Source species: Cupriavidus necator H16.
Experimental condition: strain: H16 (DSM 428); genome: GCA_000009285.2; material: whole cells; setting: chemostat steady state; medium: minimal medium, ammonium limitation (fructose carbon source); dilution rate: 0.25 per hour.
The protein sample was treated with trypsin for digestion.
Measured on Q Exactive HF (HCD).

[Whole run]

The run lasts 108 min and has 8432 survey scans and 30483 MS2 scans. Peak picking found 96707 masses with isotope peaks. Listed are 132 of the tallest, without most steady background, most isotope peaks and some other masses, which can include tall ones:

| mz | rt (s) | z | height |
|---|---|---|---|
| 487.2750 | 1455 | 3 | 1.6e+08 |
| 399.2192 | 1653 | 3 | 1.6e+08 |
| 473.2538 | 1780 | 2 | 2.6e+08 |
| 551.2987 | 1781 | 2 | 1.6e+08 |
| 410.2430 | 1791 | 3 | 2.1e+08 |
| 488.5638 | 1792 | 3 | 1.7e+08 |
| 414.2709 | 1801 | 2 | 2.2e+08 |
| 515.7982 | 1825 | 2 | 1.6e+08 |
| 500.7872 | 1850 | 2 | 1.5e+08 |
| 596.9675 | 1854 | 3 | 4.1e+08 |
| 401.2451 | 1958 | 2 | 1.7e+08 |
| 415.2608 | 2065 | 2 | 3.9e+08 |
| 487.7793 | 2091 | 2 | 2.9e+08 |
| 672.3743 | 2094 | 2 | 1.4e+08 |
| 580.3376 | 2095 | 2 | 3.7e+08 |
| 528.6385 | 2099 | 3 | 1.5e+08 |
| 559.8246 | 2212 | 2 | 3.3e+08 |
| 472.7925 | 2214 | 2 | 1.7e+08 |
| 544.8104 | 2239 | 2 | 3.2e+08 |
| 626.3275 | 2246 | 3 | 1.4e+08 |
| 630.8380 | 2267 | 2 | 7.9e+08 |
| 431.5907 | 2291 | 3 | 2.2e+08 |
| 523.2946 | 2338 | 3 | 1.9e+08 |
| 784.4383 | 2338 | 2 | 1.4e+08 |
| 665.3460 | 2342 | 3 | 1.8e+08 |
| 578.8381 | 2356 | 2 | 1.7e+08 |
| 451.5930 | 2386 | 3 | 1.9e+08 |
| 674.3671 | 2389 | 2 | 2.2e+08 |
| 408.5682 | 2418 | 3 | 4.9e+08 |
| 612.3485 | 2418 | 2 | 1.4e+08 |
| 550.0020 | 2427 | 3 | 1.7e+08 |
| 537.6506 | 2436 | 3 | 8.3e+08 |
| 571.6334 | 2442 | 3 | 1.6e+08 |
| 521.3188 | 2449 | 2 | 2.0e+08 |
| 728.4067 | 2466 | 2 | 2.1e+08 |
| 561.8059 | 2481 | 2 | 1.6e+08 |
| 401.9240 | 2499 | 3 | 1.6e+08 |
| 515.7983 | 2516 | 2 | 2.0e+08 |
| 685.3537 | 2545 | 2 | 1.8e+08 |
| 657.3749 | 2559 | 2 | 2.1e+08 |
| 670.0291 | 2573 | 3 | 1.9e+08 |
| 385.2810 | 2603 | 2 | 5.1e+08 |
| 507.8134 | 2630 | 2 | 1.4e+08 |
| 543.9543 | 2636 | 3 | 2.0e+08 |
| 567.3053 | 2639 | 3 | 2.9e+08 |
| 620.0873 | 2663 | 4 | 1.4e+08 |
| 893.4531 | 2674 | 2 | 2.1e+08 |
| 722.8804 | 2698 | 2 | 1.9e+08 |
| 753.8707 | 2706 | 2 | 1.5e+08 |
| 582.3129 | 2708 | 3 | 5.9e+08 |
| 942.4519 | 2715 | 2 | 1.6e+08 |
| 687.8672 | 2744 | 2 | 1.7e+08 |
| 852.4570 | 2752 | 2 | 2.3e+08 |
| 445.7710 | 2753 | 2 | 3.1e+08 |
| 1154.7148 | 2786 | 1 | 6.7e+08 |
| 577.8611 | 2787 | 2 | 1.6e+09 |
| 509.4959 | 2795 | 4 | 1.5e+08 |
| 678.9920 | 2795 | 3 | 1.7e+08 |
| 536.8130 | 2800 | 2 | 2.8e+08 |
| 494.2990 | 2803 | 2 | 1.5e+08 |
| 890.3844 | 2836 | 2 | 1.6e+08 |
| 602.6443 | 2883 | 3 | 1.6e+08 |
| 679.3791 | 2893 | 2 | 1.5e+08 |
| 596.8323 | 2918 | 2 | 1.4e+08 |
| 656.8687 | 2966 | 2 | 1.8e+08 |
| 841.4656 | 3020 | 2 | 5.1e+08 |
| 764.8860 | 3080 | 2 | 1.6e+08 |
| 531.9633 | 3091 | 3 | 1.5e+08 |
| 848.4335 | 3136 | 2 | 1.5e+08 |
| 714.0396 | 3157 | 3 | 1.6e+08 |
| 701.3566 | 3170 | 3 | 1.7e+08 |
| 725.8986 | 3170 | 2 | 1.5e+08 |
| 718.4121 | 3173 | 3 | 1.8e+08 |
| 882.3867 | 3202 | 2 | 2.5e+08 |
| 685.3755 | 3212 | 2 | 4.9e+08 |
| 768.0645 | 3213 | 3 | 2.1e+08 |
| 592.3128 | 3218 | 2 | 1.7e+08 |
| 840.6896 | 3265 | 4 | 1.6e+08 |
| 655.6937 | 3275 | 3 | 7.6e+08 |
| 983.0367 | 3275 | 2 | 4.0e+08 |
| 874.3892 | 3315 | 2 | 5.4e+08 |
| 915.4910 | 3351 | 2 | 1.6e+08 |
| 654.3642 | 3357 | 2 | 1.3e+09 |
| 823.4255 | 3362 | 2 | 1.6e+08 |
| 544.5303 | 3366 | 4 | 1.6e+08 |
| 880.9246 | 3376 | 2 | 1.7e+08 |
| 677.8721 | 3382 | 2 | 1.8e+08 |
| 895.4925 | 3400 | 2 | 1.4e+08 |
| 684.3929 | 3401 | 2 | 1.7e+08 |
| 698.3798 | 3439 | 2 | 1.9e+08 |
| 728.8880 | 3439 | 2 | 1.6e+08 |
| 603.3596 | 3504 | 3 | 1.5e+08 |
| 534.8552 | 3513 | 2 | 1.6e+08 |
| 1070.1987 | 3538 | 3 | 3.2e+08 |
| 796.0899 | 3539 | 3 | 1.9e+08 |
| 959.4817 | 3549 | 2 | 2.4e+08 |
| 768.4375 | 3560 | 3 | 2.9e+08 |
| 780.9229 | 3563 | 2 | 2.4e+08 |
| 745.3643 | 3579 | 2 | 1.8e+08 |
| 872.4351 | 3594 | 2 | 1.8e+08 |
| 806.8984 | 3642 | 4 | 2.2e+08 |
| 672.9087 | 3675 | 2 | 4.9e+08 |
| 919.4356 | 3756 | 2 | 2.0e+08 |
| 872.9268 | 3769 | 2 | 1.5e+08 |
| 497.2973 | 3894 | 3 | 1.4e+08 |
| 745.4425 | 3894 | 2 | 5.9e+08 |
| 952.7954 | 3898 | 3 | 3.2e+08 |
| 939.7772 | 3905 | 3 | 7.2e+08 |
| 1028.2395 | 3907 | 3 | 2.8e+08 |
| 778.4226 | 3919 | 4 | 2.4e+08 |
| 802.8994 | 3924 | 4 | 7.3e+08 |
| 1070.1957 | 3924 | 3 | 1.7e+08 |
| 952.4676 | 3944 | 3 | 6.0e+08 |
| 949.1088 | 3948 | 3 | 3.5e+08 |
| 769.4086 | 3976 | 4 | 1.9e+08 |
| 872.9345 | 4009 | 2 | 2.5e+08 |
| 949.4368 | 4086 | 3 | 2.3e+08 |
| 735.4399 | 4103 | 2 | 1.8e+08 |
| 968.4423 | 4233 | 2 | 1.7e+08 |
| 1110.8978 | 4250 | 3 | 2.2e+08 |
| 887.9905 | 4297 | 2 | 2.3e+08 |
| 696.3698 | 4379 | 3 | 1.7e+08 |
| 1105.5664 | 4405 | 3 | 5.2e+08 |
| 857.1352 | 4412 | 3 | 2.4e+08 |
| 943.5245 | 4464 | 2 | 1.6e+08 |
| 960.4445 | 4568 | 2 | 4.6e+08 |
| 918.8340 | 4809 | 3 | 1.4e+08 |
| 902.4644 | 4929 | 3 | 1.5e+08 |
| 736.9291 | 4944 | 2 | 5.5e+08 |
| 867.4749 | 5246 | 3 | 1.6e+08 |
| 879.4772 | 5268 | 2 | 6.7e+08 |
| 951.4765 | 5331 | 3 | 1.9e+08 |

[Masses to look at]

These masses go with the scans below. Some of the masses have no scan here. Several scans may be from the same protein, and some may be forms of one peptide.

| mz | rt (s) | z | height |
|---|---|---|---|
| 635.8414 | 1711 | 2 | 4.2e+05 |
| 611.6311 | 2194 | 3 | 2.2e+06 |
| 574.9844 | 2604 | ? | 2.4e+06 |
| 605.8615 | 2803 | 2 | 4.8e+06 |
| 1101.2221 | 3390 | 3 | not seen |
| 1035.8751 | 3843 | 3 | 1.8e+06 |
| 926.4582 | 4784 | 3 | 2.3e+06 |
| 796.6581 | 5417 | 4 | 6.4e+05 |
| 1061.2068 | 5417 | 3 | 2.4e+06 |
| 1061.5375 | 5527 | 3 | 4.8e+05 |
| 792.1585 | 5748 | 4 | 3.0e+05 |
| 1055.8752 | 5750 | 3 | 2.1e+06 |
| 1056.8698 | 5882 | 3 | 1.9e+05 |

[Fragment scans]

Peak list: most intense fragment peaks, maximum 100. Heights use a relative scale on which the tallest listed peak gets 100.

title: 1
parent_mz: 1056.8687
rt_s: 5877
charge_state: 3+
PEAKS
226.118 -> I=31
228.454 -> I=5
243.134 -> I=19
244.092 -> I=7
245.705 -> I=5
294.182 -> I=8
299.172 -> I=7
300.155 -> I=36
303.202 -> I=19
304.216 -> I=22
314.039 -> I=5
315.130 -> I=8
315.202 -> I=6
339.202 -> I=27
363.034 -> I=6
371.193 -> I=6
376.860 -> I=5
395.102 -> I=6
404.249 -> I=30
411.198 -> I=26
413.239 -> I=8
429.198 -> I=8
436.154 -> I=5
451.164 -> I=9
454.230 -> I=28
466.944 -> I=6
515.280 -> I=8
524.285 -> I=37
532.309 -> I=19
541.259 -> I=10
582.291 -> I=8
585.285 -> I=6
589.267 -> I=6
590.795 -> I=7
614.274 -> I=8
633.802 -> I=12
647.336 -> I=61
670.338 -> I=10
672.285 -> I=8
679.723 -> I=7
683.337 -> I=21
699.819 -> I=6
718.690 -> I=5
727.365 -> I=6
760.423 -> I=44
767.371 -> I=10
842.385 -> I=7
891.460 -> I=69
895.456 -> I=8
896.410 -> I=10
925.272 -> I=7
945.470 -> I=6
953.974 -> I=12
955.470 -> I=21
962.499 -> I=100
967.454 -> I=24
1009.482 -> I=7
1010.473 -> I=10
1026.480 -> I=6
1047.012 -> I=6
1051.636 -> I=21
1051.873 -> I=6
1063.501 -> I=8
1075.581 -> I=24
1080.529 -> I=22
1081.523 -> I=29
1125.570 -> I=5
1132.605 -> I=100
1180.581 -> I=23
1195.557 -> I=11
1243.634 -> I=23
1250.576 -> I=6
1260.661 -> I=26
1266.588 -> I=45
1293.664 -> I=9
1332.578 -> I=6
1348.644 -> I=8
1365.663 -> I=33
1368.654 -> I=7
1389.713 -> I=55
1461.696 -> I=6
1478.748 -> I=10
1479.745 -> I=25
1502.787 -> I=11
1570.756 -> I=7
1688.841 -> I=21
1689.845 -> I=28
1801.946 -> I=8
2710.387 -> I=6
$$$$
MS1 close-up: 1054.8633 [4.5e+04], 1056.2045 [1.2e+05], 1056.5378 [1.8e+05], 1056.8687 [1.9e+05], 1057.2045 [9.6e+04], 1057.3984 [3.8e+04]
Peptide call: ANPQIDQEALDAVIGEIEQGIAMLN[Deamidated]QTVGK as its M+2 isotope
Confidence: very likely, 90%
Source protein: Cell division protein ZapD (zapD, Q0K6N8)
Fragment annotation: 303.202 -> y(3) | 404.249 -> y(4) | 532.309 -> y(5) | 647.336 -> y(6) | 760.423 -> y(7) | 891.460 -> y(8) | 962.499 -> y(9) | 1075.581 -> y(10) | 1132.605 -> y(11) | 1260.661 -> y(12) | 1389.713 -> y(13) | 1502.787 -> y(14) | 1688.841 -> y(16) | 1801.946 -> y(17) | 411.198 -> b(4) | 524.285 -> b(5) | 767.371 -> b(7) | 896.410 -> b(8) | 967.454 -> b(9) | 1080.529 -> b(10) | 1195.557 -> b(11) | 1266.588 -> b(12) | 1365.663 -> b(13) | 1478.748 -> b(14) | 515.280 -> y(5)-NH3 | 945.470 -> y(9)-NH3 | 1243.634 -> y(12)-NH3 | 1063.501 -> b(10)-NH3 | 1348.644 -> b(13)-NH3 | 226.118 -> internal-PQ | 243.134 -> internal-EI | 244.092 -> internal-DQ | 299.172 -> internal-QGI | 300.155 -> internal-ALD | 315.130 -> internal-EQG | 339.202 -> internal-PQI | 371.193 -> internal-IEQ | 413.239 -> internal-IGEI | 429.198 -> internal-EALD | 454.230 -> internal-PQID | 582.291 -> internal-PQIDQ | 1081.523 -> b(10) isotope | 1479.745 -> b(14) isotope | 1689.845 -> y(16) isotope

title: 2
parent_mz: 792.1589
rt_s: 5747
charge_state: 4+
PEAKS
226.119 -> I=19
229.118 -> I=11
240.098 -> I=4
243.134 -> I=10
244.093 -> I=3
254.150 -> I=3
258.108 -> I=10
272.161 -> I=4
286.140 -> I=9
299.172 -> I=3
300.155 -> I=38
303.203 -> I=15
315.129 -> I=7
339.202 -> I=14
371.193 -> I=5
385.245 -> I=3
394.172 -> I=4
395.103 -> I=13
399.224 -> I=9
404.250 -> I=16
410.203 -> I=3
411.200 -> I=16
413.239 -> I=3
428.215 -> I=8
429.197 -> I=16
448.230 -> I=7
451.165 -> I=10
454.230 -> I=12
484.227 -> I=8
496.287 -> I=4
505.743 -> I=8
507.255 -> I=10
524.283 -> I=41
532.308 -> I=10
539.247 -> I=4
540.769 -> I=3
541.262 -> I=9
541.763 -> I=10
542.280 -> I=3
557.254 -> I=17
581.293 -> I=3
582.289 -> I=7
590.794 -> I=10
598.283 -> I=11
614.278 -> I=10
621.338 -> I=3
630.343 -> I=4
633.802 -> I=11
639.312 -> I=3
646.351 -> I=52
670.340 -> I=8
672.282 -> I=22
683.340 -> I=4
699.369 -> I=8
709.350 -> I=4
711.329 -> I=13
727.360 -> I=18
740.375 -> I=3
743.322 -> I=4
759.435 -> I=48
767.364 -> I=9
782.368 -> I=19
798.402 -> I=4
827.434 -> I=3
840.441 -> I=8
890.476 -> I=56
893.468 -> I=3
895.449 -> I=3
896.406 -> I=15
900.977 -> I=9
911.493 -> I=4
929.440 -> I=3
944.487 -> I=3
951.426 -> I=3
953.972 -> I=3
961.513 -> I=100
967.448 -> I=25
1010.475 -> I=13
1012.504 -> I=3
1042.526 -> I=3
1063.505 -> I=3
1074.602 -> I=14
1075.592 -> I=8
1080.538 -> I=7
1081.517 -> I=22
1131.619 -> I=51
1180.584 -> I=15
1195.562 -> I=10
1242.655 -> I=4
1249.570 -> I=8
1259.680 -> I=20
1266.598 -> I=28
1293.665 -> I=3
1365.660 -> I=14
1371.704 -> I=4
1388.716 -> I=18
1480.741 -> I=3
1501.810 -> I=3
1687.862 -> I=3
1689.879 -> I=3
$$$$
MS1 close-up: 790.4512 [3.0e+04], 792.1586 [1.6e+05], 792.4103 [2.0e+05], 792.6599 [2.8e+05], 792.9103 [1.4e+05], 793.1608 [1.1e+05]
Peptide call: ANPQIDQEALDAVIGEIEQGIAMLNQTVGK
Confidence: near certain, 99%
Source protein: Cell division protein ZapD (zapD, Q0K6N8)
Fragment annotation: 303.203 -> y(3) | 404.250 -> y(4) | 532.308 -> y(5) | 646.351 -> y(6) | 759.435 -> y(7) | 890.476 -> y(8) | 961.513 -> y(9) | 1074.602 -> y(10) | 1131.619 -> y(11) | 1259.680 -> y(12) | 630.343 -> y(12)++ | 1388.716 -> y(13) | 1501.810 -> y(14) | 1687.862 -> y(16) | 900.977 -> y(17)++ | 411.200 -> b(4) | 524.283 -> b(5) | 639.312 -> b(6) | 767.364 -> b(7) | 896.406 -> b(8) | 967.448 -> b(9) | 1080.538 -> b(10) | 1195.562 -> b(11) | 1266.598 -> b(12) | 1365.660 -> b(13) | 944.487 -> y(9)-NH3 | 1242.655 -> y(12)-NH3 | 621.338 -> y(12)-H2O++ | 1371.704 -> y(13)-NH3 | 394.172 -> b(4)-NH3 | 507.255 -> b(5)-NH3 | 1063.505 -> b(10)-NH3 | 1249.570 -> b(12)-NH3 | 496.287 -> a(5) | 226.119 -> internal-PQ | 229.118 -> internal-ID | 240.098 -> internal-QE-H2O | 243.134 -> internal-EI | 244.093 -> internal-DQ | 258.108 -> internal-QE | 286.140 -> internal-DAV | 299.172 -> internal-QGI | 300.155 -> internal-ALD | 315.129 -> internal-EQG | 339.202 -> internal-PQI | 371.193 -> internal-IEQ | 399.224 -> internal-LDAV | 413.239 -> internal-IGEI | 428.215 -> internal-IEQG | 429.197 -> internal-EALD | 454.230 -> internal-PQID | 582.289 -> internal-PQIDQ | 711.329 -> internal-PQIDQE

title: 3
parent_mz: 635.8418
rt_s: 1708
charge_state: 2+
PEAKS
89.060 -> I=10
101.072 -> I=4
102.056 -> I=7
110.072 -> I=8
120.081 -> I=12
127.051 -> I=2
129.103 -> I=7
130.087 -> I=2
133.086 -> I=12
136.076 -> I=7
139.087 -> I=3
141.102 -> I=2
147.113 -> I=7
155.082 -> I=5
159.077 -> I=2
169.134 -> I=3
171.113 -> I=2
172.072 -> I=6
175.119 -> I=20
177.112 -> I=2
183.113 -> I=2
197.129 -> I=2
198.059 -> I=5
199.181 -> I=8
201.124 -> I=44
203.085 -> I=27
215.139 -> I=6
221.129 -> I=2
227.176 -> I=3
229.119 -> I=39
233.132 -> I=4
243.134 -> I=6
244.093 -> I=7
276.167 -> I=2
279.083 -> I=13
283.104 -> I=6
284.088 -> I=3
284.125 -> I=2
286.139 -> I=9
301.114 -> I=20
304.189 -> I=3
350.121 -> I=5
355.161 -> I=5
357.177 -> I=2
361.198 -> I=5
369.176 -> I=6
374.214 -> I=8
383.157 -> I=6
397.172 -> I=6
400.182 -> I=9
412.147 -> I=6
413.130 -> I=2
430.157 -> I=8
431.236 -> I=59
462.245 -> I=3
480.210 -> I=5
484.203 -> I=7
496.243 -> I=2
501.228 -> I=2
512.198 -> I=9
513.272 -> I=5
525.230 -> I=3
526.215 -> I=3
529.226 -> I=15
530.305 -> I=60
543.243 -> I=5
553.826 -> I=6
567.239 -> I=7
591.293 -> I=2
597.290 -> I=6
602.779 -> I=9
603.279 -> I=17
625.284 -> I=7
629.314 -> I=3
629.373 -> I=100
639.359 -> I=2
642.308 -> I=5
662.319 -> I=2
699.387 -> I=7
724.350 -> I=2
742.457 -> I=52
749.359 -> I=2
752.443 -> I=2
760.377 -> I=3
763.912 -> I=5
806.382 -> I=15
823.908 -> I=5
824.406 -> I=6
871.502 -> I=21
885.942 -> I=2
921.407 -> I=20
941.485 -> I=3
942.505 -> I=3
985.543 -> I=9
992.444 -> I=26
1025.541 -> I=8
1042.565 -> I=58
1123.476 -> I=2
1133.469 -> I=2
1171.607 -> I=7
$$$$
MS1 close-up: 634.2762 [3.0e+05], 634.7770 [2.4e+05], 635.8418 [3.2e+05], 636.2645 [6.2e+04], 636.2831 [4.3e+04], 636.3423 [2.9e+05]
Peptide call: VEGNEIVVGGAAR
Confidence: near certain, 99%
Source protein: Carbon monoxide dehydrogenase homolog, medium chain (coxM1, Q0KEI4)
Fragment annotation: 175.119 -> y(1) | 374.214 -> y(4) | 431.236 -> y(5) | 530.305 -> y(6) | 629.373 -> y(7) | 742.457 -> y(8) | 871.502 -> y(9) | 985.543 -> y(10) | 1042.565 -> y(11) | 1171.607 -> y(12) | 229.119 -> b(2) | 286.139 -> b(3) | 400.182 -> b(4) | 529.226 -> b(5) | 642.308 -> b(6) | 383.157 -> b(4)-NH3 | 512.198 -> b(5)-NH3 | 625.284 -> b(6)-NH3 | 724.350 -> b(7)-NH3 | 201.124 -> a(2) | 501.228 -> a(5) | 172.072 -> internal-GN | 215.139 -> internal-EI-CO | 243.134 -> internal-EI | 244.093 -> internal-NE | 283.104 -> internal-EGN-H2O | 301.114 -> internal-EGN | 357.177 -> internal-NEI | 430.157 -> internal-EGNE | 102.056 -> E immonium

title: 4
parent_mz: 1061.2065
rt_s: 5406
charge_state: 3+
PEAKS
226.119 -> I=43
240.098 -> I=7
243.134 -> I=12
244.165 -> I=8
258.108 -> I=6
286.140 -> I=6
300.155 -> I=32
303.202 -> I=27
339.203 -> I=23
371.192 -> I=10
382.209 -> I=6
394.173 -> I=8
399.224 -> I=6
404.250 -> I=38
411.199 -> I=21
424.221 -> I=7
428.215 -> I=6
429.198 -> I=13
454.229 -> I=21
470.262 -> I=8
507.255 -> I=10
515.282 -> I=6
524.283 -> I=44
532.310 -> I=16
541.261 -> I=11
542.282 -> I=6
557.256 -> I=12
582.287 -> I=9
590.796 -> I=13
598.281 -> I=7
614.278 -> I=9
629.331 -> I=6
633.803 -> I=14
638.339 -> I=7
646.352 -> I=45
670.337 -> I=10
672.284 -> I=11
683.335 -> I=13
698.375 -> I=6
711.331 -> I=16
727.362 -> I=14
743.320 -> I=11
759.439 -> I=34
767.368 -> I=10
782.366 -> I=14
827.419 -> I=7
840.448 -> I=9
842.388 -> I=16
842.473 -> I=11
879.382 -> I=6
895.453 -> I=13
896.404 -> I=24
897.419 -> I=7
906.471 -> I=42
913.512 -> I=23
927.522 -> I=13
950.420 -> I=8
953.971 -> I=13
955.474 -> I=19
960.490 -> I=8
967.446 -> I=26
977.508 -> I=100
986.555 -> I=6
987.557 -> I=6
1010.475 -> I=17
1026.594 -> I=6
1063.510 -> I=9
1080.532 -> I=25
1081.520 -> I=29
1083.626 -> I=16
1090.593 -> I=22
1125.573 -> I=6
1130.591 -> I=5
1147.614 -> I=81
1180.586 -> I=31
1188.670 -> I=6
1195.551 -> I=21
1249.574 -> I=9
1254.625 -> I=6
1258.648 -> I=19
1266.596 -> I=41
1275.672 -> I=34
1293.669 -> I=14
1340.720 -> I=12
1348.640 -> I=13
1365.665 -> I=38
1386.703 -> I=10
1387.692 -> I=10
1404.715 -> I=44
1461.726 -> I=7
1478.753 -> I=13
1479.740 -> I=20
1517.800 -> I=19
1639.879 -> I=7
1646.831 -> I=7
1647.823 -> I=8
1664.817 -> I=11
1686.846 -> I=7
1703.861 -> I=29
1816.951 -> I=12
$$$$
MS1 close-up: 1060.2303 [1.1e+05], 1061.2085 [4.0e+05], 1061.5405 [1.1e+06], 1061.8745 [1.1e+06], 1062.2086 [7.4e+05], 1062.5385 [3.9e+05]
Against scan 2, this peptide measures about 15.99 Da heavier. Shared peaks include that scan's b(11), b(12), b(13), y(3), y(4), y(5), y(6) and y(7). Moved by the same mass: scan 2's y(8) to 906.471, y(9) to 977.508, y(10) to 1090.593, y(11) to 1147.614, y(12) to 1275.672.
Peptide call: ANPQIDQEALDAVIGEIEQGIAM[Oxidation]LNQTVGK
Confidence: near certain, 99%
Source protein: Cell division protein ZapD (zapD, Q0K6N8)
Fragment annotation: 303.202 -> y(3) | 404.250 -> y(4) | 532.310 -> y(5) | 646.352 -> y(6) | 759.439 -> y(7) | 906.471 -> y(8) | 977.508 -> y(9) | 1090.593 -> y(10) | 1147.614 -> y(11) | 1275.672 -> y(12) | 638.339 -> y(12)++ | 1404.715 -> y(13) | 1517.800 -> y(14) | 1646.831 -> y(15) | 1703.861 -> y(16) | 1816.951 -> y(17) | 411.199 -> b(4) | 524.283 -> b(5) | 767.368 -> b(7) | 896.404 -> b(8) | 967.446 -> b(9) | 1080.532 -> b(10) | 1195.551 -> b(11) | 1266.596 -> b(12) | 1365.665 -> b(13) | 1478.753 -> b(14) | 1664.817 -> b(16) | 515.282 -> y(5)-NH3 | 629.331 -> y(6)-NH3 | 842.473 -> y(8)-CH4SO | 913.512 -> y(9)-CH4SO | 960.490 -> y(9)-NH3 | 1026.594 -> y(10)-CH4SO | 1130.591 -> y(11)-NH3 | 1258.648 -> y(12)-NH3 | 1340.720 -> y(13)-CH4SO | 1386.703 -> y(13)-H2O | 1387.692 -> y(13)-NH3 | 1686.846 -> y(16)-NH3 | 394.173 -> b(4)-NH3 | 507.255 -> b(5)-NH3 | 879.382 -> b(8)-NH3 | 950.420 -> b(9)-NH3 | 1063.510 -> b(10)-NH3 | 1249.574 -> b(12)-NH3 | 1348.640 -> b(13)-NH3 | 1461.726 -> b(14)-NH3 | 226.119 -> internal-PQ | 240.098 -> internal-QE-H2O | 243.134 -> internal-EI | 258.108 -> internal-QE | 286.140 -> internal-DAV | 300.155 -> internal-ALD | 339.203 -> internal-PQI | 371.192 -> internal-IEQ | 399.224 -> internal-LDAV | 428.215 -> internal-IEQG | 429.198 -> internal-EALD | 454.229 -> internal-PQID | 582.287 -> internal-PQIDQ | 711.331 -> internal-PQIDQE | 1647.823 -> y(15) isotope

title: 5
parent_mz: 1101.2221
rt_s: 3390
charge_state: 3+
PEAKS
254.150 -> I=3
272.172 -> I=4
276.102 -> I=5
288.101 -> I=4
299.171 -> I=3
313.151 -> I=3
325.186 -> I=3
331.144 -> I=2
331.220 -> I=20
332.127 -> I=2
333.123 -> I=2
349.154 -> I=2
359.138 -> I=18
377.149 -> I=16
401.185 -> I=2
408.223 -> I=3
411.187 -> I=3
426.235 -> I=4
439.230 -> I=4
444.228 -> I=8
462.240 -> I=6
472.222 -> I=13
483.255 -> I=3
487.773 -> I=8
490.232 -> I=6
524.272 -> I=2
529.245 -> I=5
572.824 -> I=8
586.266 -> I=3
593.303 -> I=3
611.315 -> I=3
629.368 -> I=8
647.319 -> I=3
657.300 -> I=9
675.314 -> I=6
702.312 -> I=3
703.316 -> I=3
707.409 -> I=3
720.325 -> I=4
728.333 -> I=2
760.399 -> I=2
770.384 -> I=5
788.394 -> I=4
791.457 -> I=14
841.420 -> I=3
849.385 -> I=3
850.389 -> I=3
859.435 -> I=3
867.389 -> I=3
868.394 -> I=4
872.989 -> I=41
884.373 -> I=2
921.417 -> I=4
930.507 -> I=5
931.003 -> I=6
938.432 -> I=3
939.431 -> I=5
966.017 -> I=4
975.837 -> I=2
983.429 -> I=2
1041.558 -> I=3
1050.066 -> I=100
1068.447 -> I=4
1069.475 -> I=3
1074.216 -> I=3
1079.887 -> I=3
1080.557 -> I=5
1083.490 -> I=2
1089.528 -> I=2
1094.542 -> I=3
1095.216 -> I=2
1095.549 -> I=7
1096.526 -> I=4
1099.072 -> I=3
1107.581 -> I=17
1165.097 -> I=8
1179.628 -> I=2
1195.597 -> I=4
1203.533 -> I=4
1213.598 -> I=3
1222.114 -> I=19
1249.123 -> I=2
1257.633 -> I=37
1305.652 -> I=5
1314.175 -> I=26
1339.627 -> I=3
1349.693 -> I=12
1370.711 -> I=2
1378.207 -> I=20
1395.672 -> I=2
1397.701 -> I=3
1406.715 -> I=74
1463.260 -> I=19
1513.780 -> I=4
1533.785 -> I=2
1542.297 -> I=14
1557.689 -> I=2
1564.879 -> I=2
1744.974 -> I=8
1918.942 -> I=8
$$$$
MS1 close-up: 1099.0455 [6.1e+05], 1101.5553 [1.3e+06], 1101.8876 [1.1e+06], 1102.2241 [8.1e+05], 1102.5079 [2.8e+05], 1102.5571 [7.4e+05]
Peptide call: AM[Oxidation]GTIGGALANDDPAADYPAGVLGLGATVVTDRR
Confidence: near certain, 99%
Source protein: Carbon monoxide dehydrogenase homolog, medium chain (coxM1, Q0KEI4)
Fragment annotation: 331.220 -> y(2) | 487.773 -> y(9)++ | 572.824 -> y(11)++ | 629.368 -> y(12)++ | 707.409 -> y(14)++ | 791.457 -> y(16)++ | 1744.974 -> y(17) | 872.989 -> y(17)++ | 930.507 -> y(18)++ | 966.017 -> y(19)++ | 1050.066 -> y(21)++ | 1107.581 -> y(22)++ | 1165.097 -> y(23)++ | 1222.114 -> y(24)++ | 1257.633 -> y(25)++ | 1314.175 -> y(26)++ | 1349.693 -> y(27)++ | 1378.207 -> y(28)++ | 1406.715 -> y(29)++ | 1463.260 -> y(30)++ | 1513.780 -> y(31)++ | 1542.297 -> y(32)++ | 276.102 -> b(3) | 377.149 -> b(4) | 490.232 -> b(5) | 675.314 -> b(8) | 788.394 -> b(9) | 859.435 -> b(10) | 1203.533 -> b(13) | 1557.689 -> b(17) | 1564.879 -> y(16)-NH3 | 1041.558 -> y(21)-NH3++ | 1099.072 -> y(22)-NH3++ | 1213.598 -> y(24)-NH3++ | 1249.123 -> y(25)-NH3++ | 1305.652 -> y(26)-NH3++ | 1397.701 -> y(29)-H2O++ | 1533.785 -> y(32)-NH3++ | 313.151 -> b(4)-CH4SO | 359.138 -> b(4)-H2O | 426.235 -> b(5)-CH4SO | 472.222 -> b(5)-H2O | 483.255 -> b(6)-CH4SO | 529.245 -> b(6)-H2O | 586.266 -> b(7)-H2O | 611.315 -> b(8)-CH4SO | 657.300 -> b(8)-H2O | 770.384 -> b(9)-H2O | 841.420 -> b(10)-H2O | 349.154 -> a(4) | 462.240 -> a(5) | 647.319 -> a(8) | 760.399 -> a(9) | 1079.887 -> precursor-CH4SO+++ | 1095.216 -> precursor-H2O+++ | 1095.549 -> precursor-NH3+++ | 299.171 -> internal-LAN | 325.186 -> internal-PAGV | 931.003 -> y(18)++ isotope

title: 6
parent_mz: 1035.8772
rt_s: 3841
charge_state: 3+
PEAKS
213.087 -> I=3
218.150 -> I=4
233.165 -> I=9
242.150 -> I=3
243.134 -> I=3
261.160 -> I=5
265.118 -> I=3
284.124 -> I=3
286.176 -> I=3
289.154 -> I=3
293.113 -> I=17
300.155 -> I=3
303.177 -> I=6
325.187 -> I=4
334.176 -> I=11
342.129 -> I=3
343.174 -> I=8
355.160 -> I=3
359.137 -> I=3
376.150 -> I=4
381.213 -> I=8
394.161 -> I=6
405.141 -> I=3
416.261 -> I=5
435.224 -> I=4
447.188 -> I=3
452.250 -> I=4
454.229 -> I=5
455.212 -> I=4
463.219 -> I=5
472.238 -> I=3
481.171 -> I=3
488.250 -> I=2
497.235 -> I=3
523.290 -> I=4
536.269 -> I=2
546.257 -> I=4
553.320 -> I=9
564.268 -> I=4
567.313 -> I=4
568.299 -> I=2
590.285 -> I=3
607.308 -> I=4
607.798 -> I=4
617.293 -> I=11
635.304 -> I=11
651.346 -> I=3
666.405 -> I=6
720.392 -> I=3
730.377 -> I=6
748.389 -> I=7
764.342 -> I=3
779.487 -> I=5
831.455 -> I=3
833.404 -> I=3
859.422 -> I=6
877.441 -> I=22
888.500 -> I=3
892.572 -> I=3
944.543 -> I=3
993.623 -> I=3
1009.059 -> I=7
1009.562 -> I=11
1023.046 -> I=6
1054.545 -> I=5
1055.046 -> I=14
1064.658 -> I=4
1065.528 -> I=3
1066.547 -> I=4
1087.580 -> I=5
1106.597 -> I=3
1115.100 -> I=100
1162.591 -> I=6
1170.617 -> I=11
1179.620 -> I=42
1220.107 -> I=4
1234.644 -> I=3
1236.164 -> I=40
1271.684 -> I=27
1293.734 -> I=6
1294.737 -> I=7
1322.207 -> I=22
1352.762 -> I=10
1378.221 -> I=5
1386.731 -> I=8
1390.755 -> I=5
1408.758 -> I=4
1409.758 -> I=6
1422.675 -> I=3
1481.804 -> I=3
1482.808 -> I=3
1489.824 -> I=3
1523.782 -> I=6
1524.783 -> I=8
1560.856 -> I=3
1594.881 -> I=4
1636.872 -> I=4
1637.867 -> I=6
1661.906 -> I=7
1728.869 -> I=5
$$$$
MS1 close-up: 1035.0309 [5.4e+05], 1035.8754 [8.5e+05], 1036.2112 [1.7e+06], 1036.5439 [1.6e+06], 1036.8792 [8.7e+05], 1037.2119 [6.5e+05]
Peptide call: GLYETALEPDELITAVRFPIPEQAAYAK
Confidence: near certain, 99%
Source protein: Carbon monoxide dehydrogenase homolog, medium chain (coxM1, Q0KEI4)
Fragment annotation: 218.150 -> y(2) | 381.213 -> y(3) | 452.250 -> y(4) | 523.290 -> y(5) | 651.346 -> y(6) | 1087.580 -> y(10) | 1234.644 -> y(11) | 1390.755 -> y(12) | 1489.824 -> y(13) | 1560.856 -> y(14) | 1661.906 -> y(15) | 831.455 -> y(15)++ | 944.543 -> y(17)++ | 1009.059 -> y(18)++ | 1179.620 -> y(21)++ | 1236.164 -> y(22)++ | 1271.684 -> y(23)++ | 1322.207 -> y(24)++ | 1386.731 -> y(25)++ | 334.176 -> b(3) | 463.219 -> b(4) | 564.268 -> b(5) | 635.304 -> b(6) | 748.389 -> b(7) | 877.441 -> b(8) | 1115.100 -> b(20)++ | 435.224 -> y(4)-NH3 | 1170.617 -> y(21)-H2O++ | 1378.221 -> y(25)-NH3++ | 546.257 -> b(5)-H2O | 617.293 -> b(6)-H2O | 730.377 -> b(7)-H2O | 859.422 -> b(8)-H2O | 536.269 -> a(5) | 607.308 -> a(6) | 720.392 -> a(7) | 213.087 -> internal-PD | 243.134 -> internal-LE | 265.118 -> internal-YE-CO | 286.176 -> internal-TAL | 293.113 -> internal-YE | 342.129 -> internal-EPD | 355.160 -> internal-PEQ | 376.150 -> internal-YET-H2O | 394.161 -> internal-YET | 455.212 -> internal-LEPD | 497.235 -> internal-PEQAA | 568.299 -> internal-PDELI | 1009.562 -> y(18)++ isotope

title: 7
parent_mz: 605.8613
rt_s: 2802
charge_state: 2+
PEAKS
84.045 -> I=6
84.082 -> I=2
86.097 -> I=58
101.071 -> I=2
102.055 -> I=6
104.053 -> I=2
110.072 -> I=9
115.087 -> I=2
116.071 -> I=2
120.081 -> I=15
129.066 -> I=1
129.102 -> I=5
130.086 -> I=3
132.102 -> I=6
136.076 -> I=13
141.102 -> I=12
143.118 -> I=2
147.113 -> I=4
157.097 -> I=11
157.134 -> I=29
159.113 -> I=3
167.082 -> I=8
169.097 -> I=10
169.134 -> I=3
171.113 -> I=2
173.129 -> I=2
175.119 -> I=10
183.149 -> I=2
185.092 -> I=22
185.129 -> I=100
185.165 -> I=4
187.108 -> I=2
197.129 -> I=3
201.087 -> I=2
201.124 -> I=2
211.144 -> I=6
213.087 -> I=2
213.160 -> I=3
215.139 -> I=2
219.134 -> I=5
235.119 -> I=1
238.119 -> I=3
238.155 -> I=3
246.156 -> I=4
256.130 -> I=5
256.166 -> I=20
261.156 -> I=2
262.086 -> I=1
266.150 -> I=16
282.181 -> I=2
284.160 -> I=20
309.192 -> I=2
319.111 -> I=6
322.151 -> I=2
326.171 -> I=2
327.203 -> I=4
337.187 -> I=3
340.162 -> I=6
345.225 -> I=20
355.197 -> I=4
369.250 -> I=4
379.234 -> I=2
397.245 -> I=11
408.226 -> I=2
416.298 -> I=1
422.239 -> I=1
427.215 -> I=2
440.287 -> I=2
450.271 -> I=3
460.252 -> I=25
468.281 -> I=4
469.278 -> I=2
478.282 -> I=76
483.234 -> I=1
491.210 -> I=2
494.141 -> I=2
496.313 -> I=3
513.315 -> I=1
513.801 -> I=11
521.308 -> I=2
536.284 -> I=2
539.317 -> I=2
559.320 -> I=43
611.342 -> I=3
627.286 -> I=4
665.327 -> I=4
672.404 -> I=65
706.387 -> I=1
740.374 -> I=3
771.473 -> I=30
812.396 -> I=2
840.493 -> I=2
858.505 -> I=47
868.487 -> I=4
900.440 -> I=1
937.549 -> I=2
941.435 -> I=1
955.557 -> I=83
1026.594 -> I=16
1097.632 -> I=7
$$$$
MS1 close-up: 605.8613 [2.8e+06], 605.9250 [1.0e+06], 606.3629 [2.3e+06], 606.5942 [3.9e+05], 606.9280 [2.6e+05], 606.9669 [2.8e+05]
Peptide call: LAAPSVLVDVAR
Confidence: near certain, 99%
Source protein: Carbon monoxide dehydrogenase homolog, medium chain (coxM1, Q0KEI4)
Fragment annotation: 175.119 -> y(1) | 246.156 -> y(2) | 345.225 -> y(3) | 460.252 -> y(4) | 559.320 -> y(5) | 672.404 -> y(6) | 771.473 -> y(7) | 858.505 -> y(8) | 955.557 -> y(9) | 478.282 -> y(9)++ | 1026.594 -> y(10) | 513.801 -> y(10)++ | 1097.632 -> y(11) | 185.129 -> b(2) | 256.166 -> b(3) | 539.317 -> b(6) | 840.493 -> y(8)-H2O | 937.549 -> y(9)-H2O | 469.278 -> y(9)-H2O++ | 238.155 -> b(3)-H2O | 422.239 -> b(5)-H2O | 521.308 -> b(6)-H2O | 157.134 -> a(2) | 141.102 -> internal-AP-CO | 143.118 -> internal-VA-CO | 157.097 -> internal-PS-CO | 159.113 -> internal-SV-CO | 167.082 -> internal-PS-H2O | 169.097 -> internal-AP | 171.113 -> internal-VA | 185.092 -> internal-PS | 185.165 -> internal-VL-CO | 187.108 -> internal-SV | 213.160 -> internal-VL | 238.119 -> internal-APS-H2O | 256.130 -> internal-APS | 266.150 -> internal-PSV-H2O | 284.160 -> internal-PSV | 355.197 -> internal-APSV | 397.245 -> internal-PSVL | 496.313 -> internal-PSVLV | 611.342 -> internal-PSVLVD | 86.097 -> L/I immonium

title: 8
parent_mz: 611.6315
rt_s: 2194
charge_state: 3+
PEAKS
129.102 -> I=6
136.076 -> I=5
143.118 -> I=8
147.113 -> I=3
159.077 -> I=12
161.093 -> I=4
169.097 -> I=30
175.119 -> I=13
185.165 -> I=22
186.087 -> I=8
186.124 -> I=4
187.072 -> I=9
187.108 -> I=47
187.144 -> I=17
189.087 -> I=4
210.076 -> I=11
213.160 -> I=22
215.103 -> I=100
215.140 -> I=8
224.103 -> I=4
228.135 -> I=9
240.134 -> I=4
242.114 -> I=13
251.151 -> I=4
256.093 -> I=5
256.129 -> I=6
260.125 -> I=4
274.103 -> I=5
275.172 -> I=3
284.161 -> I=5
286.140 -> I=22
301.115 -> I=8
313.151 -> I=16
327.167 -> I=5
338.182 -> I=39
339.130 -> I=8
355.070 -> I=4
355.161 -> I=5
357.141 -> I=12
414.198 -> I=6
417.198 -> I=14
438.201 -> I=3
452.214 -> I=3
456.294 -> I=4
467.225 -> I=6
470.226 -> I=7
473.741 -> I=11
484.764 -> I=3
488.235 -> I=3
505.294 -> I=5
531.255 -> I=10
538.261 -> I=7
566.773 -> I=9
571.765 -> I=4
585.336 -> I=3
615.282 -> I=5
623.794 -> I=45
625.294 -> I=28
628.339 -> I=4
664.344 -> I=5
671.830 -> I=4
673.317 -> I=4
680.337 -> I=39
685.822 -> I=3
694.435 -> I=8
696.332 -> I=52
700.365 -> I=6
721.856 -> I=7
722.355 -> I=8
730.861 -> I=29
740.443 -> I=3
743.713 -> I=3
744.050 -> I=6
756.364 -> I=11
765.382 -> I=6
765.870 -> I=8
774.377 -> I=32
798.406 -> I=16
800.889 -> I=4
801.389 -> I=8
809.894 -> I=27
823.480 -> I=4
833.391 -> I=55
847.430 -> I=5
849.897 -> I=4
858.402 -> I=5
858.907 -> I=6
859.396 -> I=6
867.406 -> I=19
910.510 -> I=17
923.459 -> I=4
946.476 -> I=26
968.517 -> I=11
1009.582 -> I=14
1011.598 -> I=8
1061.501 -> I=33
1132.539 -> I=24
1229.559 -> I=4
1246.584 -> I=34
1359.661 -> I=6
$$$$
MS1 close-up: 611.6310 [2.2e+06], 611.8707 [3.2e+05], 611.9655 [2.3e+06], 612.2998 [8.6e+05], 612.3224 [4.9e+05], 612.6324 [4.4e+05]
Peptide call: VDASTLNADLHASAEYR
Confidence: near certain, 99%
Source protein: Carbon monoxide dehydrogenase homolog, medium chain (coxM1, Q0KEI4)
Fragment annotation: 175.119 -> y(1) | 338.182 -> y(2) | 467.225 -> y(3) | 538.261 -> y(4) | 625.294 -> y(5) | 313.151 -> y(5)++ | 696.332 -> y(6) | 833.391 -> y(7) | 417.198 -> y(7)++ | 946.476 -> y(8) | 473.741 -> y(8)++ | 1061.501 -> y(9) | 531.255 -> y(9)++ | 1132.539 -> y(10) | 566.773 -> y(10)++ | 1246.584 -> y(11) | 623.794 -> y(11)++ | 1359.661 -> y(12) | 680.337 -> y(12)++ | 730.861 -> y(13)++ | 774.377 -> y(14)++ | 809.894 -> y(15)++ | 867.406 -> y(16)++ | 215.103 -> b(2) | 286.140 -> b(3) | 1229.559 -> y(11)-NH3 | 615.282 -> y(11)-NH3++ | 671.830 -> y(12)-NH3++ | 721.856 -> y(13)-H2O++ | 765.870 -> y(14)-NH3++ | 800.889 -> y(15)-H2O++ | 801.389 -> y(15)-NH3++ | 858.402 -> y(16)-H2O++ | 355.161 -> b(4)-H2O | 187.108 -> a(2) | 159.077 -> internal-AS | 161.093 -> internal-ST-CO | 186.087 -> internal-NA | 187.072 -> internal-DA | 187.144 -> internal-TL-CO | 189.087 -> internal-ST | 215.140 -> internal-TL | 228.135 -> internal-LN | 242.114 -> internal-AST-H2O | 251.151 -> internal-LH | 256.093 -> internal-DAS-H2O | 260.125 -> internal-AST | 274.103 -> internal-DAS | 301.115 -> internal-NAD | 414.198 -> internal-LNAD | 136.076 -> Y immonium | 722.355 -> y(13)-H2O++ isotope | 858.907 -> y(16)-H2O++ isotope

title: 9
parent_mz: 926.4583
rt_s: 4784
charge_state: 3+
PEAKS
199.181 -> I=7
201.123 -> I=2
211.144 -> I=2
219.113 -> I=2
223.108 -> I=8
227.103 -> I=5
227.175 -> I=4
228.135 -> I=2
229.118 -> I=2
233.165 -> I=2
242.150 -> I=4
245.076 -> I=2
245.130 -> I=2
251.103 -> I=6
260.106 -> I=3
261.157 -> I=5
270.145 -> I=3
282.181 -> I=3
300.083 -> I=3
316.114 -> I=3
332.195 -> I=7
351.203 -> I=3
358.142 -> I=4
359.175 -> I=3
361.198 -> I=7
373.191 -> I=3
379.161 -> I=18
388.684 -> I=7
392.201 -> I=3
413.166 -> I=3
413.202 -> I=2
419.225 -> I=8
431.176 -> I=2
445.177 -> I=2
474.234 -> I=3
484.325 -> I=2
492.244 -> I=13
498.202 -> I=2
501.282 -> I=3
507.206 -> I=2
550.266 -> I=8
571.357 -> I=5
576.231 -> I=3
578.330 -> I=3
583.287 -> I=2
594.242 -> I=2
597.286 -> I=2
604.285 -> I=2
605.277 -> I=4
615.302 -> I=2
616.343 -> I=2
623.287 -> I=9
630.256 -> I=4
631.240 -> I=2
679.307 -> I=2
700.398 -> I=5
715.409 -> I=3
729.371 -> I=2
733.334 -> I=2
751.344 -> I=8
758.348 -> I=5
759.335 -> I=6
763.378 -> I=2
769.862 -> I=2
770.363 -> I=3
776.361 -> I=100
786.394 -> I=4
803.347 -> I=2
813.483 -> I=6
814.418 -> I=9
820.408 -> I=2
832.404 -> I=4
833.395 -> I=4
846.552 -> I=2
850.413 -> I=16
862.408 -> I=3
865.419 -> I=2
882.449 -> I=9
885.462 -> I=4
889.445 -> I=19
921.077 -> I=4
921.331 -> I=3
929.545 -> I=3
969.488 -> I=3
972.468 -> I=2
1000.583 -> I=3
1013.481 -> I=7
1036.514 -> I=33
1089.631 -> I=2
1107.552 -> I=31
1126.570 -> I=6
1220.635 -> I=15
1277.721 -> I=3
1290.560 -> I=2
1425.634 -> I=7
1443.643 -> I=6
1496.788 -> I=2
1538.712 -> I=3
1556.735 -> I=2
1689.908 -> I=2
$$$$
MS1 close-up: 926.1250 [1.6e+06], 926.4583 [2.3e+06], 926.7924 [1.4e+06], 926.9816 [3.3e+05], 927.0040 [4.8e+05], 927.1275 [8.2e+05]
Peptide call: SYQLMQVYLDDSLLAFIPEMSANK as its M+1 isotope
Confidence: near certain, 99%
Source protein: Cell division protein ZapD (zapD, Q0K6N8)
Fragment annotation: 261.157 -> y(2) | 332.195 -> y(3) | 419.225 -> y(4) | 550.266 -> y(5) | 679.307 -> y(6) | 776.361 -> y(7) | 388.684 -> y(7)++ | 889.445 -> y(8) | 1036.514 -> y(9) | 1107.552 -> y(10) | 1220.635 -> y(11) | 882.449 -> y(16)++ | 251.103 -> b(2) | 379.161 -> b(3) | 492.244 -> b(4) | 623.287 -> b(5) | 751.344 -> b(6) | 850.413 -> b(7) | 1013.481 -> b(8) | 1126.570 -> b(9) | 1443.643 -> b(12) | 1556.735 -> b(13) | 758.348 -> y(7)-H2O | 759.335 -> y(7)-NH3 | 474.234 -> b(4)-H2O | 605.277 -> b(5)-H2O | 733.334 -> b(6)-H2O | 832.404 -> b(7)-H2O | 833.395 -> b(7)-NH3 | 1425.634 -> b(12)-H2O | 1538.712 -> b(13)-H2O | 223.108 -> a(2) | 199.181 -> internal-LL-CO | 201.123 -> internal-SL | 211.144 -> internal-IP | 219.113 -> internal-AF | 227.103 -> internal-PE | 227.175 -> internal-LL | 228.135 -> internal-QV | 229.118 -> internal-LD | 242.150 -> internal-QL | 260.106 -> internal-MQ | 358.142 -> internal-PEM | 359.175 -> internal-MQV | 373.191 -> internal-QLM | 431.176 -> internal-LDDS | 445.177 -> internal-PEMS | 507.206 -> internal-YLDD | 630.256 -> internal-PEMSAN

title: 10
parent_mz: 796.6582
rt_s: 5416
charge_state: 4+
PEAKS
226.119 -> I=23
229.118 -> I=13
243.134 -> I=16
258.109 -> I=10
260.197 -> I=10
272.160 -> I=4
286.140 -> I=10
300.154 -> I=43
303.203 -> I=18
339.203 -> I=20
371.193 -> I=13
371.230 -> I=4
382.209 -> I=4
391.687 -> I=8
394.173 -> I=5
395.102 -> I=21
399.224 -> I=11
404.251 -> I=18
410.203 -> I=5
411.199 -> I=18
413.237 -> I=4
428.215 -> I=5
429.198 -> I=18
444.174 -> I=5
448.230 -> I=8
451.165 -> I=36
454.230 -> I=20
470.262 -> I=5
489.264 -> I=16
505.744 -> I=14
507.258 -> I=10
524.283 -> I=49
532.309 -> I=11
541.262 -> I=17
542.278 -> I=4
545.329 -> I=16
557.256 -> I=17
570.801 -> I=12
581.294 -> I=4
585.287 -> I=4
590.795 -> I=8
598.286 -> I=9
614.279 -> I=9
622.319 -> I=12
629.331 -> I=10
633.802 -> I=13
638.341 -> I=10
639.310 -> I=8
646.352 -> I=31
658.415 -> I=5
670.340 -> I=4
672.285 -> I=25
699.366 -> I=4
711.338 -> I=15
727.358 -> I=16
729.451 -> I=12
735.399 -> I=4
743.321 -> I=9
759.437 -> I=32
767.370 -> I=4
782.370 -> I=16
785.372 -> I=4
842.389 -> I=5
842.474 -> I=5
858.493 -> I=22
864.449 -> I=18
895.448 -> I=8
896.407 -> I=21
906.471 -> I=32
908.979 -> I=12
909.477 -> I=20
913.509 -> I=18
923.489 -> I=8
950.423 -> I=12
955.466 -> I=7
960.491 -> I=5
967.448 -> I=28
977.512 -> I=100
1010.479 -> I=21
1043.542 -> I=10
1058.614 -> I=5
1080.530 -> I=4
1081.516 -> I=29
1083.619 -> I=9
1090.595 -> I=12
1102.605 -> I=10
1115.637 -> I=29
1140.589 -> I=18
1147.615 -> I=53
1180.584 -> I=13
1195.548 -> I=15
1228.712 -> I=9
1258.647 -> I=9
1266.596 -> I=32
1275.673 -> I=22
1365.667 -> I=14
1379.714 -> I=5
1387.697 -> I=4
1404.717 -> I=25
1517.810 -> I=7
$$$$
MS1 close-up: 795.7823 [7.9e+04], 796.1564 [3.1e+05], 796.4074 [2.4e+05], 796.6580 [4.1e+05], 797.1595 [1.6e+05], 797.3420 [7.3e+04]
Peptide call: ANPQIDQEALDAVIGEIEQGIAM[Oxidation]LNQTVGK as its M+2 isotope
Confidence: near certain, 99%
Source protein: Cell division protein ZapD (zapD, Q0K6N8)
Fragment annotation: 303.203 -> y(3) | 404.251 -> y(4) | 532.309 -> y(5) | 646.352 -> y(6) | 759.437 -> y(7) | 906.471 -> y(8) | 977.512 -> y(9) | 489.264 -> y(9)++ | 1090.595 -> y(10) | 1147.615 -> y(11) | 1275.673 -> y(12) | 638.341 -> y(12)++ | 1404.717 -> y(13) | 1517.810 -> y(14) | 908.979 -> y(17)++ | 411.199 -> b(4) | 524.283 -> b(5) | 639.310 -> b(6) | 767.370 -> b(7) | 896.407 -> b(8) | 967.448 -> b(9) | 1080.530 -> b(10) | 1266.596 -> b(12) | 1365.667 -> b(13) | 629.331 -> y(6)-NH3 | 842.474 -> y(8)-CH4SO | 913.509 -> y(9)-CH4SO | 960.491 -> y(9)-NH3 | 1083.619 -> y(11)-CH4SO | 1258.647 -> y(12)-NH3 | 1387.697 -> y(13)-NH3 | 394.173 -> b(4)-NH3 | 507.258 -> b(5)-NH3 | 950.423 -> b(9)-NH3 | 226.119 -> internal-PQ | 229.118 -> internal-ID | 243.134 -> internal-EI | 258.109 -> internal-QE | 286.140 -> internal-DAV | 300.154 -> internal-ALD | 339.203 -> internal-PQI | 371.193 -> internal-IEQ | 399.224 -> internal-LDAV | 413.237 -> internal-IGEI | 428.215 -> internal-IEQG | 429.198 -> internal-EALD | 444.174 -> internal-DQEA | 454.230 -> internal-PQID | 909.477 -> y(17)++ isotope

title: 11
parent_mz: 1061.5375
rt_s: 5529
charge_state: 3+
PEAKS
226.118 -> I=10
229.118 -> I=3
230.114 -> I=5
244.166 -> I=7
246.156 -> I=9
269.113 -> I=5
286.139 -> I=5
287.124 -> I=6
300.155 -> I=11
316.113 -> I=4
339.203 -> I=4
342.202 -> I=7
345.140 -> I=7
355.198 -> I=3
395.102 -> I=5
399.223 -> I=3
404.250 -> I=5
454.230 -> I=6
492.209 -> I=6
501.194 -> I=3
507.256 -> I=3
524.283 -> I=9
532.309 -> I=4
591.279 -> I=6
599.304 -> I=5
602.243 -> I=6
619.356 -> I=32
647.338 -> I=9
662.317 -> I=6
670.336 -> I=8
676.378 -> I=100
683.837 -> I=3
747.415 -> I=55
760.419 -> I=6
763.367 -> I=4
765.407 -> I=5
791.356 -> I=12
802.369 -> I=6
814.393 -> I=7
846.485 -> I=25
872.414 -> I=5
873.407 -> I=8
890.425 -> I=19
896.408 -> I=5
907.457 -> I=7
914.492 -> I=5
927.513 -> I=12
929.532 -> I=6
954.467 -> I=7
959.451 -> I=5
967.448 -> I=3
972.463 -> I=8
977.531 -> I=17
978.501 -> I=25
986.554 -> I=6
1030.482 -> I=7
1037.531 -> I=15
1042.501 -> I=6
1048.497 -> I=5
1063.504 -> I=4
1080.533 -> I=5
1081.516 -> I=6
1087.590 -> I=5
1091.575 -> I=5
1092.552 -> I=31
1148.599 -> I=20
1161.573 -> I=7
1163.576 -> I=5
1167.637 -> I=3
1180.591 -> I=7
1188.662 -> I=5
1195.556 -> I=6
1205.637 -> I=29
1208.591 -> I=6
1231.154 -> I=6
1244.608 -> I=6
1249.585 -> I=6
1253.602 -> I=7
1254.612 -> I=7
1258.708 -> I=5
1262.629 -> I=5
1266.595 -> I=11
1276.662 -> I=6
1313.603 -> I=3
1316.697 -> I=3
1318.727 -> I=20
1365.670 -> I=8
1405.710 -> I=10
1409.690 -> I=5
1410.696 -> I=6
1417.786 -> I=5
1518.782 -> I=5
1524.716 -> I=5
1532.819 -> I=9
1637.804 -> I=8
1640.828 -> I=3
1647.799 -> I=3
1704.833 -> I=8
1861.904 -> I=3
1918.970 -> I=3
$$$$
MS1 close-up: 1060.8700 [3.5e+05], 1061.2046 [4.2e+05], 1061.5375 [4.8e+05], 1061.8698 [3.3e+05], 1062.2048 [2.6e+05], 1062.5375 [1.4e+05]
Against scan 4, this peptide measures about 0.99 Da heavier. Shared peaks include that scan's b(8), b(9), b(10), b(11), b(12), b(13), y(4) and y(5). Shifted by that mass: that scan's y(6) to 647.338, y(7) to 760.419, y(8) to 907.457, y(9) to 978.501, y(10) to 1091.575.
Peptide call: ANPQIDQEALDAVIGEIEQGIAM[Oxidation]LN[Deamidated]QTVGK
Confidence: near certain, 99%
Source protein: Cell division protein ZapD (zapD, Q0K6N8)
Fragment annotation: 404.250 -> y(4) | 532.309 -> y(5) | 647.338 -> y(6) | 760.419 -> y(7) | 907.457 -> y(8) | 454.230 -> y(8)++ | 978.501 -> y(9) | 1091.575 -> y(10) | 1148.599 -> y(11) | 1276.662 -> y(12) | 1405.710 -> y(13) | 1518.782 -> y(14) | 1704.833 -> y(16) | 524.283 -> b(5) | 896.408 -> b(8) | 967.448 -> b(9) | 1080.533 -> b(10) | 1195.556 -> b(11) | 1266.595 -> b(12) | 1365.670 -> b(13) | 890.425 -> y(8)-NH3 | 914.492 -> y(9)-CH4SO | 507.256 -> b(5)-NH3 | 1063.504 -> b(10)-NH3 | 1249.585 -> b(12)-NH3 | 286.139 -> internal-DAV | 300.155 -> internal-ALD | 339.203 -> internal-PQI | 345.140 -> internal-N[Deamidated]QT | 399.223 -> internal-LDAV

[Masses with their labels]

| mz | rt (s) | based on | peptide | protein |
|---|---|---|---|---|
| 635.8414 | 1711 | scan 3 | VEGNEIVVGGAAR | coxM1 |
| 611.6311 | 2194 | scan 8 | VDASTLNADLHASAEYR | coxM1 |
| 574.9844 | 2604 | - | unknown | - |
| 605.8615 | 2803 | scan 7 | LAAPSVLVDVAR | coxM1 |
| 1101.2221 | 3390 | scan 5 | AM[Oxidation]GTIGGALANDDPAADYPAGVLGLGATVVTDRR | coxM1 |
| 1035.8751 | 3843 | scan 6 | GLYETALEPDELITAVRFPIPEQAAYAK | coxM1 |
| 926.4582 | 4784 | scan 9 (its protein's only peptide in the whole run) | SYQLMQVYLDDSLLAFIPEMSANK as its M+1 isotope | zapD (rests on one peptide) |
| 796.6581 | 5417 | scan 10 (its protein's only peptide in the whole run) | ANPQIDQEALDAVIGEIEQGIAM[Oxidation]LNQTVGK as its M+2 isotope | zapD (rests on one peptide) |
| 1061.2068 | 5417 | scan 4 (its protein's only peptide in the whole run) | ANPQIDQEALDAVIGEIEQGIAM[Oxidation]LNQTVGK | zapD (rests on one peptide) |
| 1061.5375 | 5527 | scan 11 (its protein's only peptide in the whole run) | ANPQIDQEALDAVIGEIEQGIAM[Oxidation]LN[Deamidated]QTVGK | zapD (rests on one peptide) |
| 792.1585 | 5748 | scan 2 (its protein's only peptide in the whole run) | ANPQIDQEALDAVIGEIEQGIAMLNQTVGK | zapD (rests on one peptide) |
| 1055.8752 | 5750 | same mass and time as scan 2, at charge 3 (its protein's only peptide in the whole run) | ANPQIDQEALDAVIGEIEQGIAMLNQTVGK | zapD (rests on one peptide) |
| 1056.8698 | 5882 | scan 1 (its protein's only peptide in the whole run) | ANPQIDQEALDAVIGEIEQGIAMLN[Deamidated]QTVGK as its M+2 isotope | zapD (rests on one peptide) |

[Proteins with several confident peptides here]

- Scans 1, 2, 4, 9, 10 and 11: 2 peptides of Cell division protein ZapD (zapD, Q0K6N8). These scans cover residues 76-105 and 197-220 of its 252 residues.
- Scans 3, 5, 6, 7 and 8: 5 peptides of Carbon monoxide dehydrogenase homolog, medium chain (coxM1, Q0KEI4). These scans cover residues 42-53, 62-74, 105-138, 148-175 and 232-248 of its 266 residues.